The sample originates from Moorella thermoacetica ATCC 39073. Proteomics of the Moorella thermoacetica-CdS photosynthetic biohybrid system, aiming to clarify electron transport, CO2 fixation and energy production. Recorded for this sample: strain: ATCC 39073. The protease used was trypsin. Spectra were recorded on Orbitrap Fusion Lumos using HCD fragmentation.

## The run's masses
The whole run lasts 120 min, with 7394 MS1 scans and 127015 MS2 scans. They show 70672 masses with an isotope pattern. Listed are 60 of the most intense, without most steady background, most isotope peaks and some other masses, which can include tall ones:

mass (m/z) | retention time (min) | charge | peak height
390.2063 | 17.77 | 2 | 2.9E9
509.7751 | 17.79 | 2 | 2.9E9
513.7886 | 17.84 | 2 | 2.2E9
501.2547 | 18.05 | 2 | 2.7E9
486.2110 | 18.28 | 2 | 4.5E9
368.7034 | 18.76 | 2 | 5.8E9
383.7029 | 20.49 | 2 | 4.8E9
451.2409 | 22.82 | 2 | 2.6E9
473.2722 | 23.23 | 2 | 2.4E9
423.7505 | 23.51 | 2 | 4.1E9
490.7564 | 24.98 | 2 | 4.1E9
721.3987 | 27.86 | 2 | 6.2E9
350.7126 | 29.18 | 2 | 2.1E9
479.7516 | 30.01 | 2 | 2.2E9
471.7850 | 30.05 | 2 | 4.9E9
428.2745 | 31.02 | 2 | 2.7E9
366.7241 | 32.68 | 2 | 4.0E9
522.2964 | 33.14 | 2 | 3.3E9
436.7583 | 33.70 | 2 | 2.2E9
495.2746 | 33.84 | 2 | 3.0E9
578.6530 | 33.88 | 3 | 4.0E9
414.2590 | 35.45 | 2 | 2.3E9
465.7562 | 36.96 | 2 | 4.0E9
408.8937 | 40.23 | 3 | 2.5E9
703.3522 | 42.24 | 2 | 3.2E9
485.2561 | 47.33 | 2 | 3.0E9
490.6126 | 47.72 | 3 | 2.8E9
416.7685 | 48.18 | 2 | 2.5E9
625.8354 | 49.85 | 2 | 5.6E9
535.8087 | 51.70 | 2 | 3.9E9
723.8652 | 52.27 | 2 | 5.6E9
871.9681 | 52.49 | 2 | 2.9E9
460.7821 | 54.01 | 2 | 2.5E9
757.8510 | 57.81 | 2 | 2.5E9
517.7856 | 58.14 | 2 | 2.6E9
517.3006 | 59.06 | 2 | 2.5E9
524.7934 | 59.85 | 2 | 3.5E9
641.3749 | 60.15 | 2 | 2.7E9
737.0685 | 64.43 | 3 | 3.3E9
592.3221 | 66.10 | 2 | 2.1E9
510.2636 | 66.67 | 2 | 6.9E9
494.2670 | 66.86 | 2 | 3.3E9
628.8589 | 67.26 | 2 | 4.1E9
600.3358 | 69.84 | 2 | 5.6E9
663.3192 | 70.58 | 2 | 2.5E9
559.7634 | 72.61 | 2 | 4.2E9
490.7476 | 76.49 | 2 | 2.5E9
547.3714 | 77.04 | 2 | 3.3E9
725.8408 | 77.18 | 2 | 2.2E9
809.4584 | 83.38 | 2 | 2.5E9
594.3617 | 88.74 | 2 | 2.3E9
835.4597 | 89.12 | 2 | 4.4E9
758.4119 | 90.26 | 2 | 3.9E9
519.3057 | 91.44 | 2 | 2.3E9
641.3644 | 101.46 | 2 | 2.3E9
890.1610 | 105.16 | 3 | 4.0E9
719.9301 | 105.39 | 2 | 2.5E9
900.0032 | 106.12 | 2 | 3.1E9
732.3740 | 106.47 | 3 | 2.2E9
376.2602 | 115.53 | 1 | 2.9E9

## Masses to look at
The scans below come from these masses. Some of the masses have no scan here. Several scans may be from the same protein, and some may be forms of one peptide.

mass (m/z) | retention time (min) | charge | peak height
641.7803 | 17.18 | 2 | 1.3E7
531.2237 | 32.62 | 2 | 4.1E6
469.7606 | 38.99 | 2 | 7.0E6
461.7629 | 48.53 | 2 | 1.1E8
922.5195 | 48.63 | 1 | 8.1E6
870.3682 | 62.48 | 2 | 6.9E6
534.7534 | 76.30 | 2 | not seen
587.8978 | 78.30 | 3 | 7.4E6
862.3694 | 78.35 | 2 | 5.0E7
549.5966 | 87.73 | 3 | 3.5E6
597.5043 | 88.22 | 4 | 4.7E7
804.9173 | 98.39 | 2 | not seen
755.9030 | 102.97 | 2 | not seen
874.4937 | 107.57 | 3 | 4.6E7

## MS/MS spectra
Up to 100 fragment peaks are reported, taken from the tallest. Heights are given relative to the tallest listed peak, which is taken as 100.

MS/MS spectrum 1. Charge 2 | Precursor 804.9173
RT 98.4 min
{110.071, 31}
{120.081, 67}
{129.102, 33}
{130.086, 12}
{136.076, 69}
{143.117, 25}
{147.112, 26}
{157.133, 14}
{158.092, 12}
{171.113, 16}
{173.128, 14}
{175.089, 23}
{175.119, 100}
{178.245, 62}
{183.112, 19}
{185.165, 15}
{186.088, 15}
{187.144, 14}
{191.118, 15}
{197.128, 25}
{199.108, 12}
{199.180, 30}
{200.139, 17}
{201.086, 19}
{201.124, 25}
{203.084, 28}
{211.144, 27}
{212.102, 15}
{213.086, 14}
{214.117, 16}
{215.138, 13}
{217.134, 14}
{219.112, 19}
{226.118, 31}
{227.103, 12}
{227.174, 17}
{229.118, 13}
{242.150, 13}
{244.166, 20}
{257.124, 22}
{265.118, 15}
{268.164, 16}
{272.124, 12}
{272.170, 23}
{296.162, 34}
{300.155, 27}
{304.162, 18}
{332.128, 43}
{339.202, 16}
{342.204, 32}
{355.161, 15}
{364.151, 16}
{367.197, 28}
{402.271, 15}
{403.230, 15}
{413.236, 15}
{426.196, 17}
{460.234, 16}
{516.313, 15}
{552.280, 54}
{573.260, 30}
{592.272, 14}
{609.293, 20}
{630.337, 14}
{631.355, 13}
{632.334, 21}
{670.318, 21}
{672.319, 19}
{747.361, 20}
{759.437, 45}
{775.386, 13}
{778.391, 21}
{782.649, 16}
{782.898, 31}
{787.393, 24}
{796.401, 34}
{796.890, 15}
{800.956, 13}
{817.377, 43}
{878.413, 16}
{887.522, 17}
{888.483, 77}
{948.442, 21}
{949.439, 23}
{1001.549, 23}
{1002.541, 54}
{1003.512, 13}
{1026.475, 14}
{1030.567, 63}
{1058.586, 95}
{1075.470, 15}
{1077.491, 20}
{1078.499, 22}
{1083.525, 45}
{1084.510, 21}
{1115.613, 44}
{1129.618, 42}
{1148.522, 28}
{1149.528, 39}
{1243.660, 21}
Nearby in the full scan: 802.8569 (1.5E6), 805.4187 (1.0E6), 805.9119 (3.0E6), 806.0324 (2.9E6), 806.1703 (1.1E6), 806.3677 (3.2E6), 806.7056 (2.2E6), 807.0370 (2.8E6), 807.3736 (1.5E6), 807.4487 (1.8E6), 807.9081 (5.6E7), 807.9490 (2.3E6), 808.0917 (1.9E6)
Match: LIDALGGEAVSWSYK
Confidence: fairly confident, 90%
Close rivals: n/a
Fragment annotation: 136.076 immonium Y, 1083.525 y(10), 796.401 precursor-NH3²⁺, 129.102 y(1)-H2O, 342.204 b(3), 199.180 a(2), 147.112 y(1), 670.318 y(5), 227.174 b(2), 413.236 b(4), 1026.475 y(9), 130.086 y(1)-NH3

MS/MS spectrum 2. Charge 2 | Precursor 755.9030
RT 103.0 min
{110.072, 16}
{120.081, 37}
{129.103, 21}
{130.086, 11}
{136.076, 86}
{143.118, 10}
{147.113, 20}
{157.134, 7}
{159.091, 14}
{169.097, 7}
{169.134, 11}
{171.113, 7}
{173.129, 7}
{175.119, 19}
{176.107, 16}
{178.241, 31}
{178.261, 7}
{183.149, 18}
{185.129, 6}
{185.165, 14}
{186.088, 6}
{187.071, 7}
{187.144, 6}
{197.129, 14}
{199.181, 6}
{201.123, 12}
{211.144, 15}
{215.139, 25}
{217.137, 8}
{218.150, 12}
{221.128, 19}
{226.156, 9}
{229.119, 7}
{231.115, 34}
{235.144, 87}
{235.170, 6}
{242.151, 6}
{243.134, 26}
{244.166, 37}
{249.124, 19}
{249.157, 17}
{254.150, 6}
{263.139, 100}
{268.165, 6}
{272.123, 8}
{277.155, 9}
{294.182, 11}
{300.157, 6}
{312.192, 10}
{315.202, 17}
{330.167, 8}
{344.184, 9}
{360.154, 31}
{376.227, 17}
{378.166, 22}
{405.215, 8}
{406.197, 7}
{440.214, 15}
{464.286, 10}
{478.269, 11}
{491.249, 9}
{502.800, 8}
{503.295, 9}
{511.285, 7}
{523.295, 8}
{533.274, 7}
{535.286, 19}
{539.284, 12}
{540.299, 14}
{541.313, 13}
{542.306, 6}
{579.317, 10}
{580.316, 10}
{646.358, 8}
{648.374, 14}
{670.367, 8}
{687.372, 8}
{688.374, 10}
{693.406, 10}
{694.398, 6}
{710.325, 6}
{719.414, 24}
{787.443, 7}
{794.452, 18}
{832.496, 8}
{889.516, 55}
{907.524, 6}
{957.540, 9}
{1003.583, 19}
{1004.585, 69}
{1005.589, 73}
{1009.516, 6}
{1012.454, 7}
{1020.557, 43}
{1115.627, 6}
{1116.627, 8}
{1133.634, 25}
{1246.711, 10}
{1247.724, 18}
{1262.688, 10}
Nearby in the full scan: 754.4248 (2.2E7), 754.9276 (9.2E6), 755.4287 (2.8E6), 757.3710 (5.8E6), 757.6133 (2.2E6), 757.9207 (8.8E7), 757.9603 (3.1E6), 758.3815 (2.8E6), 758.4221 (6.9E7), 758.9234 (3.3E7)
Match: FTELMGLALGYAPK
Confidence: confident, 99%
Close rivals: n/a
Fragment annotation: 136.076 immonium Y, 889.516 y(9), 1020.557 y(10), 120.081 immonium F, 244.166 y(2), 231.115 b(2)-H2O, 360.154 b(3)-H2O, 1133.634 y(11), 719.414 y(7), 378.166 b(3), 129.103 y(1)-H2O, 147.113 y(1), 535.286 y(5), 249.124 b(2), 221.128 a(2), 315.202 y(3), 648.374 y(6), 478.269 y(4), 130.086 y(1)-NH3, 1262.688 y(12), 344.184 internal-TEL, 491.249 b(4), 226.156 y(2)-H2O, 1116.627 y(11)-NH3, 405.215 internal-ALGY, 832.496 y(8), 242.151 internal-GLA

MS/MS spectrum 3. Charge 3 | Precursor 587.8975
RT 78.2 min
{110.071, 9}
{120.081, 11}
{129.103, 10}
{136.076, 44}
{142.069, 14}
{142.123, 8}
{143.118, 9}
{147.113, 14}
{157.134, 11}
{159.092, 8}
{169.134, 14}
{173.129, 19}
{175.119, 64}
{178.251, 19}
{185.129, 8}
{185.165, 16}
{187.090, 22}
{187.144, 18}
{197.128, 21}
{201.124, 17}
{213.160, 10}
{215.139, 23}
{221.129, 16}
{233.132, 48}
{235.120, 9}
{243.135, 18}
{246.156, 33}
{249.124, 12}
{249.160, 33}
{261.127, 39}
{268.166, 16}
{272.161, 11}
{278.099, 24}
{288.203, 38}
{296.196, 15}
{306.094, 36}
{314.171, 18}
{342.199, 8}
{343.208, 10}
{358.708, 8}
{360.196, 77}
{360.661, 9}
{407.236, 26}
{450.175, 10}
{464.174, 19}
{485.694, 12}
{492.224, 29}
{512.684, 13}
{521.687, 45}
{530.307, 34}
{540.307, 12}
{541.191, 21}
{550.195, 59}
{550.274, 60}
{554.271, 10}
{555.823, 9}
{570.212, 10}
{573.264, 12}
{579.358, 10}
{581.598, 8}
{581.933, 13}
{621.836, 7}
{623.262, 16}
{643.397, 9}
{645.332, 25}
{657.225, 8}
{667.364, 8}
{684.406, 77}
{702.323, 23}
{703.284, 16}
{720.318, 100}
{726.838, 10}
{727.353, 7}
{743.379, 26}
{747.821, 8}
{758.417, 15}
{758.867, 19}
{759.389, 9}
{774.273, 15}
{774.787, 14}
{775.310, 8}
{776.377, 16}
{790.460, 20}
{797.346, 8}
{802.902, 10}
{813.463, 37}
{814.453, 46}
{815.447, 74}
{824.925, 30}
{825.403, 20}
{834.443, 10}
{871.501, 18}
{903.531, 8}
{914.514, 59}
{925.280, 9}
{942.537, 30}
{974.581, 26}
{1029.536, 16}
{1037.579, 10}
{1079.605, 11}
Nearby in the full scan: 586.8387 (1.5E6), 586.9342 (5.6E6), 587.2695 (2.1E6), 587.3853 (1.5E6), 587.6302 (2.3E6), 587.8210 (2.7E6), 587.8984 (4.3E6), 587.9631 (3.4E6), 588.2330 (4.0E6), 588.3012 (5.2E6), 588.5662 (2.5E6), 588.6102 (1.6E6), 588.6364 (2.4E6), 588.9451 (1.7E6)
Match: LTAFDDPEDPMAMDR, carrying a potassium ion in place of a proton (+37.956 Da) at an undetermined site
Confidence: tentative, 40%
Close rivals: none of these (tentative, 60%)
Fragment annotation: 720.318 y(6), 175.119 y(1), 550.195 y(9)²⁺, 492.224 y(4), 215.139 b(2), 541.191 y(9)-H2O²⁺, 197.128 b(2)-H2O, 187.144 a(2), 703.284 y(6)-NH3, 623.262 y(5), 268.166 b(3)-H2O, 774.273 y(13)²⁺, 120.081 immonium F, 360.661 y(6)²⁺

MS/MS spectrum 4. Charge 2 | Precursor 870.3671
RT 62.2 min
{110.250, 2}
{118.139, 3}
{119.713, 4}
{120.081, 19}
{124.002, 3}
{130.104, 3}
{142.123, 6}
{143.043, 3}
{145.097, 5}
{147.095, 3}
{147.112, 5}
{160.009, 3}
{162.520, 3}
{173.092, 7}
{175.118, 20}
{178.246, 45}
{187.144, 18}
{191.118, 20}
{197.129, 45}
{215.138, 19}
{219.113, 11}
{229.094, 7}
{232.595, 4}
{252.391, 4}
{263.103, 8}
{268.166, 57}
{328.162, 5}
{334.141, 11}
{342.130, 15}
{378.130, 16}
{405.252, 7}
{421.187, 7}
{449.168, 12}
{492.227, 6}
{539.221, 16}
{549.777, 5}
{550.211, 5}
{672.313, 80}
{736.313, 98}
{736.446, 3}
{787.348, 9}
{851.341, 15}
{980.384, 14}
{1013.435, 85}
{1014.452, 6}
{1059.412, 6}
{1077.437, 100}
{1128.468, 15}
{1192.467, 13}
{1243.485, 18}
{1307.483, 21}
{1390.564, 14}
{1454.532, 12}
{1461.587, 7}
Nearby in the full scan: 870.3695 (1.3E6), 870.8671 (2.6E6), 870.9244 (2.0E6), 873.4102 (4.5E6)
Match: LTAFDDPEDPM(+15.99)AMDR
Confidence: confident, 99%
Close rivals: n/a
Fragment annotation: 1077.437 y(9), 736.313 y(6), 1013.435 y(9)-CH4SO, 672.313 y(6)-CH4SO, 268.166 b(3)-H2O, 197.129 b(2)-H2O, 1307.483 y(11), 191.118 internal-AF-CO, 175.118 y(1), 120.081 immonium F, 215.138 b(2), 187.144 a(2), 1243.485 y(11)-CH4SO, 378.130 internal-FDD, 539.221 y(9)²⁺, 342.130 internal-DPE, 851.341 y(7), 1128.468 y(10)-CH4SO, 980.384 y(8), 1390.564 y(12)-CH4SO, 1192.467 y(10), 449.168 internal-AFDD, 219.113 internal-AF, 334.141 internal-AFD, 263.103 internal-FD, 173.092 internal-TA, 421.187 y(3), 492.227 y(4), 1059.412 y(9)-H2O, 145.097 internal-TA-CO

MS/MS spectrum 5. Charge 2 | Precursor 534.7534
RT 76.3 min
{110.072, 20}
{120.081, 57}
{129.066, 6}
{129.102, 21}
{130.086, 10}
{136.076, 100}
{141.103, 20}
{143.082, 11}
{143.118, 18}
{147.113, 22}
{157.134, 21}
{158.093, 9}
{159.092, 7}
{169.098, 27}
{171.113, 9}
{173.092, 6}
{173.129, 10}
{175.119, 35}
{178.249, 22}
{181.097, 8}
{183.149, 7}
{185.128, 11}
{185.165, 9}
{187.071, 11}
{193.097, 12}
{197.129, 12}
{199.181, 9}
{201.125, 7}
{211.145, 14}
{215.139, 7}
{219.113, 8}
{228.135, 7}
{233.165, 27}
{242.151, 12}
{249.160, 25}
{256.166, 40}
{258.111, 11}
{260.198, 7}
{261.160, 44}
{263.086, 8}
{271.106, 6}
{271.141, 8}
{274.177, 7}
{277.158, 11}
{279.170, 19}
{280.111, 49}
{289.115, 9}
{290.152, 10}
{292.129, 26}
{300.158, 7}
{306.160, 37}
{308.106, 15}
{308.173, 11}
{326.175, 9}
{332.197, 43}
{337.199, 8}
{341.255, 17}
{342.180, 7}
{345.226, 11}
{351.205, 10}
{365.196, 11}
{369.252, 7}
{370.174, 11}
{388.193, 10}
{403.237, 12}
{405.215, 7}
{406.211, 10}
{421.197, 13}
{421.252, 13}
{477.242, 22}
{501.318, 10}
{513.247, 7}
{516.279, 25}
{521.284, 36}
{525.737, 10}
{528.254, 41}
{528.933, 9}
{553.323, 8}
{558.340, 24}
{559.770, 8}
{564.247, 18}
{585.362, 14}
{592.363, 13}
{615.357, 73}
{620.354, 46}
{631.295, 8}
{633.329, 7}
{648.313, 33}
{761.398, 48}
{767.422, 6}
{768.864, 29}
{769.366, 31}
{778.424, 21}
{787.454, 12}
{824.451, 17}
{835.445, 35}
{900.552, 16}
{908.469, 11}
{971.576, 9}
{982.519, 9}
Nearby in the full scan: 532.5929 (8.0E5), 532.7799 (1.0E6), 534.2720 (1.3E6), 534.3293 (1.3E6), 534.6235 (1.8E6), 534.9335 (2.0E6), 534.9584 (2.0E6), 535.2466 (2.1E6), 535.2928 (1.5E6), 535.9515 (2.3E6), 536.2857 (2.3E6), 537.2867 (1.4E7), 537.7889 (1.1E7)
Match: C(+57.02)FLNLDMR
Confidence: leaning, 80%
Close rivals: none of these (doubtful, 20%)
Fragment annotation: 120.081 immonium F, 280.111 a(2), 761.398 y(6), 306.160 y(2), 175.119 y(1), 648.313 b(5), 308.106 b(2), 421.197 b(3), 908.469 y(7), 158.093 y(1)-NH3, 631.295 b(5)-NH3

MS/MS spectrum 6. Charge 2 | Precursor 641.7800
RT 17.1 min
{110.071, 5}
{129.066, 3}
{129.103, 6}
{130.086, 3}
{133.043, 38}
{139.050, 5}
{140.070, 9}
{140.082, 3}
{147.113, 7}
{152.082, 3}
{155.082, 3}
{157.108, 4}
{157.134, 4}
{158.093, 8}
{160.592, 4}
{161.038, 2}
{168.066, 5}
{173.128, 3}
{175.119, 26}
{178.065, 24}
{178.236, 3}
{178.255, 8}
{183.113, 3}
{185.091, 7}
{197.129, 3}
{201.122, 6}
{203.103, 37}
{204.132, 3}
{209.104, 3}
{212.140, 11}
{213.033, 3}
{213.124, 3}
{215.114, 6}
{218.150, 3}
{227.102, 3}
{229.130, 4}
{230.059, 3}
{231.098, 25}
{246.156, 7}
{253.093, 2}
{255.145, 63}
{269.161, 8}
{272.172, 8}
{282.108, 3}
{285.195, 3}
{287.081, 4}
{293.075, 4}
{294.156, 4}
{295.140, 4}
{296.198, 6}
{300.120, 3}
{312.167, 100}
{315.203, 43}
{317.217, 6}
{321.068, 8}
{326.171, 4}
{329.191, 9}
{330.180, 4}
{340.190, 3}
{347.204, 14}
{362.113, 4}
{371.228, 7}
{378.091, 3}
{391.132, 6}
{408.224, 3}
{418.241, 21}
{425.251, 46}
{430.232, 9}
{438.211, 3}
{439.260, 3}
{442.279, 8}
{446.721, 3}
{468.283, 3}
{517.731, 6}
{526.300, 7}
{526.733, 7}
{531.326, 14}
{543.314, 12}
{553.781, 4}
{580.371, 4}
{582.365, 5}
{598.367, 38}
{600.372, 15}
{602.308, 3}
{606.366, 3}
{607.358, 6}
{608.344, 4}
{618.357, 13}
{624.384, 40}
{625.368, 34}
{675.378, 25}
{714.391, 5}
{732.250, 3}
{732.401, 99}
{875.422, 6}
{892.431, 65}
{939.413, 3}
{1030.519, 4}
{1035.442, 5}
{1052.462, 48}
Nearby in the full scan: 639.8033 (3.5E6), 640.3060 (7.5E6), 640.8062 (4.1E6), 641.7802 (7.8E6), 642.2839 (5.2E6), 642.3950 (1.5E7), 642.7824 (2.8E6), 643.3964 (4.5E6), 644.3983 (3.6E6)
Match: TEC(+57.02)C(+57.02)GGSLATAR
Confidence: confident, 99%
Close rivals: n/a
Fragment annotation: 732.401 y(8), 892.431 y(9), 1052.462 y(10), 133.043 immonium C(cam), 203.103 a(2), 175.119 y(1), 675.378 y(7), 231.098 b(2), 418.241 y(4), 347.204 y(3), 531.326 y(5), 618.357 y(6), 329.191 y(3)-H2O, 158.093 y(1)-NH3, 526.733 y(10)²⁺, 246.156 y(2), 391.132 b(3), 517.731 y(10)-H2O²⁺, 1035.442 y(10)-NH3, 714.391 y(8)-H2O, 157.108 y(1)-H2O, 330.180 y(3)-NH3, 362.113 internal-C(+57.02)GGS, 229.130 y(2)-NH3, 378.091 internal-C(+57.02)C(+57.02)G, 446.721 y(9)²⁺

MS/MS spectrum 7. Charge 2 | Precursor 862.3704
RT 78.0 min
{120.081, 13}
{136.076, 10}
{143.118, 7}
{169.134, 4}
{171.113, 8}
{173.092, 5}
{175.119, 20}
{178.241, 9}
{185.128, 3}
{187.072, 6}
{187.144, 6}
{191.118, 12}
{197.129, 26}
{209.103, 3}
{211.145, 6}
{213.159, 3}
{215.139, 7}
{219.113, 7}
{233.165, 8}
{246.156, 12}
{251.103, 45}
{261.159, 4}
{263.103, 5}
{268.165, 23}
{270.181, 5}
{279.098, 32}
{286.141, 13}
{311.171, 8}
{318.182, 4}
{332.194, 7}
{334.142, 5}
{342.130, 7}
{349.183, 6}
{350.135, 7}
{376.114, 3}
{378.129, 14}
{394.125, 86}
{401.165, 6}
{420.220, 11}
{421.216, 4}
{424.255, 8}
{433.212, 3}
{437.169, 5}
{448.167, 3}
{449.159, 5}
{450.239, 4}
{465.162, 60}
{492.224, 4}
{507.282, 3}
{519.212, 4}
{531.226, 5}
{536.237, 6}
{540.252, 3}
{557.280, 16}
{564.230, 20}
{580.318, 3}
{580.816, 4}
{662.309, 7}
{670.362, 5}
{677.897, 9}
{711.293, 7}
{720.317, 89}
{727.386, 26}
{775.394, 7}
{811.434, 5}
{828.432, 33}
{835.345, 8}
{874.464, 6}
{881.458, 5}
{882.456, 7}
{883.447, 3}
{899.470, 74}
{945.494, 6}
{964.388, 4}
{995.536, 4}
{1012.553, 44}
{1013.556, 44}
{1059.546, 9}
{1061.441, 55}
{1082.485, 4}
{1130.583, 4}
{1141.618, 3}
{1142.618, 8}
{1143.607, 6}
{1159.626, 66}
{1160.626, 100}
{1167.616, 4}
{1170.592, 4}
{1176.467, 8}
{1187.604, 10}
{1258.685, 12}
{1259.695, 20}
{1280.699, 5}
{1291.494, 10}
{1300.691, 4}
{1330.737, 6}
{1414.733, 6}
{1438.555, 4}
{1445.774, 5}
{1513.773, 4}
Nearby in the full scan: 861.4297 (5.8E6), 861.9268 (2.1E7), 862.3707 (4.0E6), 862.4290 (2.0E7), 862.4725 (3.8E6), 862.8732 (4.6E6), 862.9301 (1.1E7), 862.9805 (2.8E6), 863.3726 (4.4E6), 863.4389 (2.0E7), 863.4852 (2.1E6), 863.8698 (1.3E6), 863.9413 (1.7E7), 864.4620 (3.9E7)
Relative to scan 4, the neutral mass is about 15.99 Da lighter. The peaks in common include scan 4's b(2), y(1) and y(4). Shifted by that mass, divided by the ion's charge: scan 4's y(6) to 720.317, y(7) to 835.345, y(8) to 964.388, y(9) to 1061.441, y(9)²⁺ to 531.226.
Match: LTAFDDPEDPMAMDR
Confidence: confident, 99%
Close rivals: n/a
Fragment annotation: 720.317 y(6), 1061.441 y(9), 197.129 b(2)-H2O, 268.165 b(3)-H2O, 175.119 y(1), 378.129 internal-FDD, 120.081 immonium F, 1291.494 y(11), 835.345 y(7), 1176.467 y(10), 215.139 b(2), 342.130 internal-DPE, 187.144 a(2), 334.142 internal-AFD, 531.226 y(9)²⁺, 964.388 y(8), 492.224 y(4), 1438.555 y(12)
Probably co-isolated: DYDAVFIATGLHASSR (2+), giving 279.098 b(2), 349.183 y(3), 394.125 b(3), 420.220 y(4), 465.162 b(4), 557.280 y(5), 564.230 b(5), 670.362 y(6), 727.386 y(7), 828.432 y(8), 899.470 y(9), 1012.553 y(10), 1159.626 y(11), 1258.685 y(12)

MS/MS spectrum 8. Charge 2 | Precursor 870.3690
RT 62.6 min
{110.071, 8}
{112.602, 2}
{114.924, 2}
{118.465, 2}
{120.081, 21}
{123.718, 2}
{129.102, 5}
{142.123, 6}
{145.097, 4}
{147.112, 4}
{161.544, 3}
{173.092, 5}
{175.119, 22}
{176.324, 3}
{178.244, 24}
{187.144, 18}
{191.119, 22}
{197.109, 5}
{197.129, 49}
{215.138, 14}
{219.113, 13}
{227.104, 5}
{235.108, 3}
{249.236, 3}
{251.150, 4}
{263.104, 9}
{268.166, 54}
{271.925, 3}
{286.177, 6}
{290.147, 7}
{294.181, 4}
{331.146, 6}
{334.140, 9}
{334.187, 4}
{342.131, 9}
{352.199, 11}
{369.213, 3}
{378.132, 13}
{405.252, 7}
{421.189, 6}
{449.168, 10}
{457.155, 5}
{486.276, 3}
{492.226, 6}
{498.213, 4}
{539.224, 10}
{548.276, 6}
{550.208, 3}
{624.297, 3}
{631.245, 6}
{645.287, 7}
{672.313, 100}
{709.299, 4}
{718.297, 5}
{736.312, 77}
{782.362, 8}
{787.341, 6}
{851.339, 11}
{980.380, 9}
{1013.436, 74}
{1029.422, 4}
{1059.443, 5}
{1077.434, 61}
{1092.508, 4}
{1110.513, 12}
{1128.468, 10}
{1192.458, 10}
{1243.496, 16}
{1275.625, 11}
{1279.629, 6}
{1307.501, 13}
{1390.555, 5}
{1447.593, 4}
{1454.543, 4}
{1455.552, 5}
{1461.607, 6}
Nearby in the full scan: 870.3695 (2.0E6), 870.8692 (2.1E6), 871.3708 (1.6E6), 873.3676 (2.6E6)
The same precursor as scan 4 and at about the same time. Recurring here: scan 4's y(4), y(6), y(7), y(8), y(9), y(9)²⁺, y(10) and y(11).
Match: LTAFDDPEDPM(+15.99)AMDR
Confidence: confident, 99%
Close rivals: n/a
Fragment annotation: 672.313 y(6)-CH4SO, 736.312 y(6), 1013.436 y(9)-CH4SO, 1077.434 y(9), 268.166 b(3)-H2O, 197.129 b(2)-H2O, 175.119 y(1), 191.119 internal-AF-CO, 120.081 immonium F, 187.144 a(2), 1243.496 y(11)-CH4SO, 215.138 b(2), 219.113 internal-AF, 378.132 internal-FDD, 1307.501 y(11), 851.339 y(7), 539.224 y(9)²⁺, 449.168 internal-AFDD, 1128.468 y(10)-CH4SO, 1192.458 y(10), 342.131 internal-DPE, 334.140 internal-AFD, 263.104 internal-FD, 980.380 y(8), 290.147 y(2), 645.287 b(6)-H2O, 286.177 b(3), 787.341 y(7)-CH4SO, 1461.607 y(13)-CH4SO, 548.276 b(5), 492.226 y(4), 421.189 y(3), 1059.443 y(9)-H2O, 1390.555 y(12)-CH4SO, 173.092 internal-TA, 718.297 y(6)-H2O, 227.104 internal-PE, 1455.552 y(12) M+1, 457.155 internal-DDPE, 145.097 internal-TA-CO, 1454.543 y(12), 235.108 internal-FD-CO

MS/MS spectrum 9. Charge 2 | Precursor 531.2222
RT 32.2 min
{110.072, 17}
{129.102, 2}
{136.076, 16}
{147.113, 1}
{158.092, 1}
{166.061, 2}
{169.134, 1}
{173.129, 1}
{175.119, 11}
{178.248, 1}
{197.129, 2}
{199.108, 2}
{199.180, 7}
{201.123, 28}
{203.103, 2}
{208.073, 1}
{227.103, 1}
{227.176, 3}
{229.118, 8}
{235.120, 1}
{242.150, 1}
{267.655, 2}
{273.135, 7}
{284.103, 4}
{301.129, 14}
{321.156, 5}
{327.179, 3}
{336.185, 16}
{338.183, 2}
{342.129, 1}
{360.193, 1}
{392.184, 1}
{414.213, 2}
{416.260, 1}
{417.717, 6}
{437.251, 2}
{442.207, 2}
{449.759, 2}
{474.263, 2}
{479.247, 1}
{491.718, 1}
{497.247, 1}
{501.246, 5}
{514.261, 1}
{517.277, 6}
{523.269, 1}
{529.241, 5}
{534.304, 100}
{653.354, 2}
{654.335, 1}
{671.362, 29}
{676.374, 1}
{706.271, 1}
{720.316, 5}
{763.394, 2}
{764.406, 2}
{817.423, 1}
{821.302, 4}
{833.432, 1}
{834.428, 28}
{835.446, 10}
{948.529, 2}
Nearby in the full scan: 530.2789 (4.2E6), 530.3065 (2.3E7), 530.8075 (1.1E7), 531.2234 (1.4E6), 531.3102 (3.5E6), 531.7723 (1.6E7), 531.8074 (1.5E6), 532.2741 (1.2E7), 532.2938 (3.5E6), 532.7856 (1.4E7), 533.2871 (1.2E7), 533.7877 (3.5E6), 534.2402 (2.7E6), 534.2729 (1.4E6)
Match: no peptide assigned

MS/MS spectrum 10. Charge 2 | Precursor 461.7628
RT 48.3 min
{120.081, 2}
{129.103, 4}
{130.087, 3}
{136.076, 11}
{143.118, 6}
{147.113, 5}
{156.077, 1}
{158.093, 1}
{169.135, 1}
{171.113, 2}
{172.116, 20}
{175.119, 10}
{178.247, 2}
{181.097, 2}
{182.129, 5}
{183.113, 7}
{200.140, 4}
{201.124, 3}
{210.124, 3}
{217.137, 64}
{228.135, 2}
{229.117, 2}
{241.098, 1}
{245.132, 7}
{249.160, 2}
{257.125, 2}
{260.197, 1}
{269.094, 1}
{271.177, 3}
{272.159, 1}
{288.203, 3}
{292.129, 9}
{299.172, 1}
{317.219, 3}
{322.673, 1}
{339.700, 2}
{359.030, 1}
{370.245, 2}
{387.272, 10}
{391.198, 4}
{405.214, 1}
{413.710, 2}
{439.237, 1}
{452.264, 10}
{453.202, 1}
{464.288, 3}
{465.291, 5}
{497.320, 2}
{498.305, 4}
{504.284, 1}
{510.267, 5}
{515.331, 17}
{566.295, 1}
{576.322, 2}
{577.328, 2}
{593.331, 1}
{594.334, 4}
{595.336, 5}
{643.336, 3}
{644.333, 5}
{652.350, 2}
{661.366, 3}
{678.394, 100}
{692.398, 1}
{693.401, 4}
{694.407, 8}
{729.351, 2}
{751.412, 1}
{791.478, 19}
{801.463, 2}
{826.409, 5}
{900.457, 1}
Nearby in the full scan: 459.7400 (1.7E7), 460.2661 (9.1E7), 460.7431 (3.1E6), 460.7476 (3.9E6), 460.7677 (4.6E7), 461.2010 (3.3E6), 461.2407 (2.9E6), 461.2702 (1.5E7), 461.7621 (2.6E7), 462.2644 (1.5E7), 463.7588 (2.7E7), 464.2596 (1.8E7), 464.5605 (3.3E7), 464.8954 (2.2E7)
Match: MIYQVLR
Confidence: confident, 99%
Close rivals: n/a
Fragment annotation: 678.394 y(5), 217.137 a(2), 791.478 y(6), 515.331 y(4), 136.076 immonium Y, 175.119 y(1), 387.272 y(3), 292.129 internal-YQ, 245.132 b(2), 498.305 y(4)-NH3, 391.198 internal-YQV, 661.366 y(5)-NH3, 288.203 y(2), 271.177 y(2)-NH3, 370.245 y(3)-NH3, 497.320 y(4)-H2O, 339.700 y(5)²⁺, 158.093 y(1)-NH3, 504.284 internal-IYQV, 405.214 internal-IYQ
Probably co-isolated: QVVEFGLK (2+), giving 147.113 y(1), 228.135 b(2), 260.197 y(2), 317.219 y(3), 464.288 y(4), 593.331 y(5), 692.398 y(6)

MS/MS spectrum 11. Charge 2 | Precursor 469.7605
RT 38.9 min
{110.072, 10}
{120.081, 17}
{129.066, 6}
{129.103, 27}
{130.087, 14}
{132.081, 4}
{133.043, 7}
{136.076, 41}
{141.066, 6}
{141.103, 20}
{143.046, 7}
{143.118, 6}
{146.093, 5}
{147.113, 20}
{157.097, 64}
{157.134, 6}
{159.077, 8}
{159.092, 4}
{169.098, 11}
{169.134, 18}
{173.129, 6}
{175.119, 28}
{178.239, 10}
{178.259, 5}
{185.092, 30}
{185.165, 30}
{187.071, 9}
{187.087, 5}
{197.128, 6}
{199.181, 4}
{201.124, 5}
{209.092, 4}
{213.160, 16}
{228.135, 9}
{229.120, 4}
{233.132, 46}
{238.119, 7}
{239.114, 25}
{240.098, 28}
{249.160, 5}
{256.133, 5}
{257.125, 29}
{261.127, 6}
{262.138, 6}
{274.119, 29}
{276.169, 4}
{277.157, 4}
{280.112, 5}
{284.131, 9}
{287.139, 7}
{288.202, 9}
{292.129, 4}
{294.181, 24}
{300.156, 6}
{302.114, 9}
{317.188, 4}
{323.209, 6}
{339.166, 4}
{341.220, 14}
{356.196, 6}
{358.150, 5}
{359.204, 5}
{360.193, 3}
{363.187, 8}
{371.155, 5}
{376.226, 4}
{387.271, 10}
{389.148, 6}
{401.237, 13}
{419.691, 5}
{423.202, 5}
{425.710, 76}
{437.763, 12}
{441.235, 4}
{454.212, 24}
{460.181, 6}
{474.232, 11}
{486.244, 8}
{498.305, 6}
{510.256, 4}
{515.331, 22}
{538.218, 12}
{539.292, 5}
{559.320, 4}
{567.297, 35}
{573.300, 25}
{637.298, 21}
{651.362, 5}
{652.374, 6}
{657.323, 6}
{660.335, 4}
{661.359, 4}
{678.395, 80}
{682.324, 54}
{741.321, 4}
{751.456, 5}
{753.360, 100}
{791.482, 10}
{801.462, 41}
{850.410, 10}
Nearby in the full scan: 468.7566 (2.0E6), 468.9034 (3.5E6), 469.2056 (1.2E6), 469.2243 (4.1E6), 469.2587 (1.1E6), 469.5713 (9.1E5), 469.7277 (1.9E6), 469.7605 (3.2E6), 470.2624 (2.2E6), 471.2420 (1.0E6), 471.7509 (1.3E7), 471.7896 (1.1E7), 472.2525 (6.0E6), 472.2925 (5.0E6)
Against scan 10, the neutral mass is about 16.00 Da heavier. Shared peaks include that scan's y(1), y(2), y(3), y(4), y(5) and y(6). Moved by the same mass: scan 10's b(2) to 261.127.
Match: M(+15.99)IYQVLR
Confidence: confident, 99%
Close rivals: n/a
Fragment annotation: 678.395 y(5), 233.132 a(2), 136.076 immonium Y, 175.119 y(1), 515.331 y(4), 437.763 precursor-CH4SO²⁺, 387.271 y(3), 791.482 y(6), 288.202 y(2), 261.127 b(2), 197.128 b(2)-CH4SO, 498.305 y(4)-NH3, 661.359 y(5)-NH3, 360.193 b(3)-CH4SO
Probably co-isolated: SPADLC(+57.02)FK (2+), giving 147.113 y(1), 185.092 b(2), 294.181 y(2), 371.155 b(4), 454.212 y(3), 567.297 y(4), 682.324 y(5), 753.360 y(6), 850.410 y(7)

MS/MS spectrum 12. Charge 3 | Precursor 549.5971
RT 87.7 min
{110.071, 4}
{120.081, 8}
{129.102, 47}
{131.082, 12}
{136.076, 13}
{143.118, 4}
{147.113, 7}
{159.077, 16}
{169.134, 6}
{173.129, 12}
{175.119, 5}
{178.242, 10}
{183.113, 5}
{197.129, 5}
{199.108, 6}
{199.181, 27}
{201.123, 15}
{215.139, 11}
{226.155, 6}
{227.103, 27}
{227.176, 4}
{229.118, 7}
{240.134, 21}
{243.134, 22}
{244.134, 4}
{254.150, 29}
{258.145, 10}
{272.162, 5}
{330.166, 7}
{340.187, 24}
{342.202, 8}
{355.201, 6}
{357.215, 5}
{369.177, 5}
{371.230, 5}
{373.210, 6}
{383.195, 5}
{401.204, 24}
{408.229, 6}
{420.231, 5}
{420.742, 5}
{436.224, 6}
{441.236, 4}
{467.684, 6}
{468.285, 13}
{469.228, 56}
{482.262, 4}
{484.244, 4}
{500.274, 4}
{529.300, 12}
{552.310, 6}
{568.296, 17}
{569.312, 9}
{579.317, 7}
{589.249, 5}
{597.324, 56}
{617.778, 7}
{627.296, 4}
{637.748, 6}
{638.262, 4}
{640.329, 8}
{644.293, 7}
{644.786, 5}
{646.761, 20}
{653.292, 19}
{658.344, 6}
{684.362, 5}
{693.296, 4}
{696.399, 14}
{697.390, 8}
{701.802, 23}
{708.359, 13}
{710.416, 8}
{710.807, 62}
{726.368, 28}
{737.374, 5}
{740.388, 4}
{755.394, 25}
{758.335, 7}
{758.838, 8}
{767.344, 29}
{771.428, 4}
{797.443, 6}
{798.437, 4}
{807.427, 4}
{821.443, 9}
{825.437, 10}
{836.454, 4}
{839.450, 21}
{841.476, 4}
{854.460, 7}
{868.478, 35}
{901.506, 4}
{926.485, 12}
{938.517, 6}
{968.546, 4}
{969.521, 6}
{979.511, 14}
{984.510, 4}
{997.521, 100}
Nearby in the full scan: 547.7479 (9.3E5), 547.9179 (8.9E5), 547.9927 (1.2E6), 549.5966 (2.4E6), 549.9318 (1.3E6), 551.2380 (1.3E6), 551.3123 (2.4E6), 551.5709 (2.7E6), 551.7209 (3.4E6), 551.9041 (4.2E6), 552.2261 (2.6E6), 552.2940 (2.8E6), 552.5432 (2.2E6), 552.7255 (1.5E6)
Match: not identified

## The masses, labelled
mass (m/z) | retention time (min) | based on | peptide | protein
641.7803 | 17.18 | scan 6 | TEC(+57.02)C(+57.02)GGSLATAR | Cysteine-rich domain-containing protein (Q2RKB1)
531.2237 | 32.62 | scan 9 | unknown | -
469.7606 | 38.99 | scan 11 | M(+15.99)IYQVLR | Cysteine-rich domain-containing protein (Q2RKB1)
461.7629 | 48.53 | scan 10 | MIYQVLR | Cysteine-rich domain-containing protein (Q2RKB1)
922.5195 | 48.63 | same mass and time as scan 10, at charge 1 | MIYQVLR | Cysteine-rich domain-containing protein (Q2RKB1)
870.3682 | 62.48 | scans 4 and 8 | LTAFDDPEDPM(+15.99)AMDR | Cysteine-rich domain-containing protein (Q2RKB1)
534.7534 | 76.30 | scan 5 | C(+57.02)FLNLDMR (uncertain) | Cysteine-rich domain-containing protein (Q2RKB1), if the peptide is right
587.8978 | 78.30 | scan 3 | LTAFDDPEDPMAMDR with a potassium ion in place of a proton (+37.956 Da); the site is not settled (only a guess) | Cysteine-rich domain-containing protein (Q2RKB1), if the peptide is right
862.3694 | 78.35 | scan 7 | LTAFDDPEDPMAMDR | Cysteine-rich domain-containing protein (Q2RKB1)
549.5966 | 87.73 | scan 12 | unknown | -
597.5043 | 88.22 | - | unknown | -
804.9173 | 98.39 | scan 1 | LIDALGGEAVSWSYK | Cysteine-rich domain-containing protein (Q2RKB1)
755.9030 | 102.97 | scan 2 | FTELMGLALGYAPK | Cysteine-rich domain-containing protein (Q2RKB1)
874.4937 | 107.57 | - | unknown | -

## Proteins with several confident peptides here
- Scans 1, 2, 4, 6, 7, 8, 10 and 11: 5 peptides of Cysteine-rich domain-containing protein (Moth_0810, Q2RKB1). These scans cover residues 158-199, 206-212 and 255-268 of its 299 residues. Scans 3 and 5 may belong here too.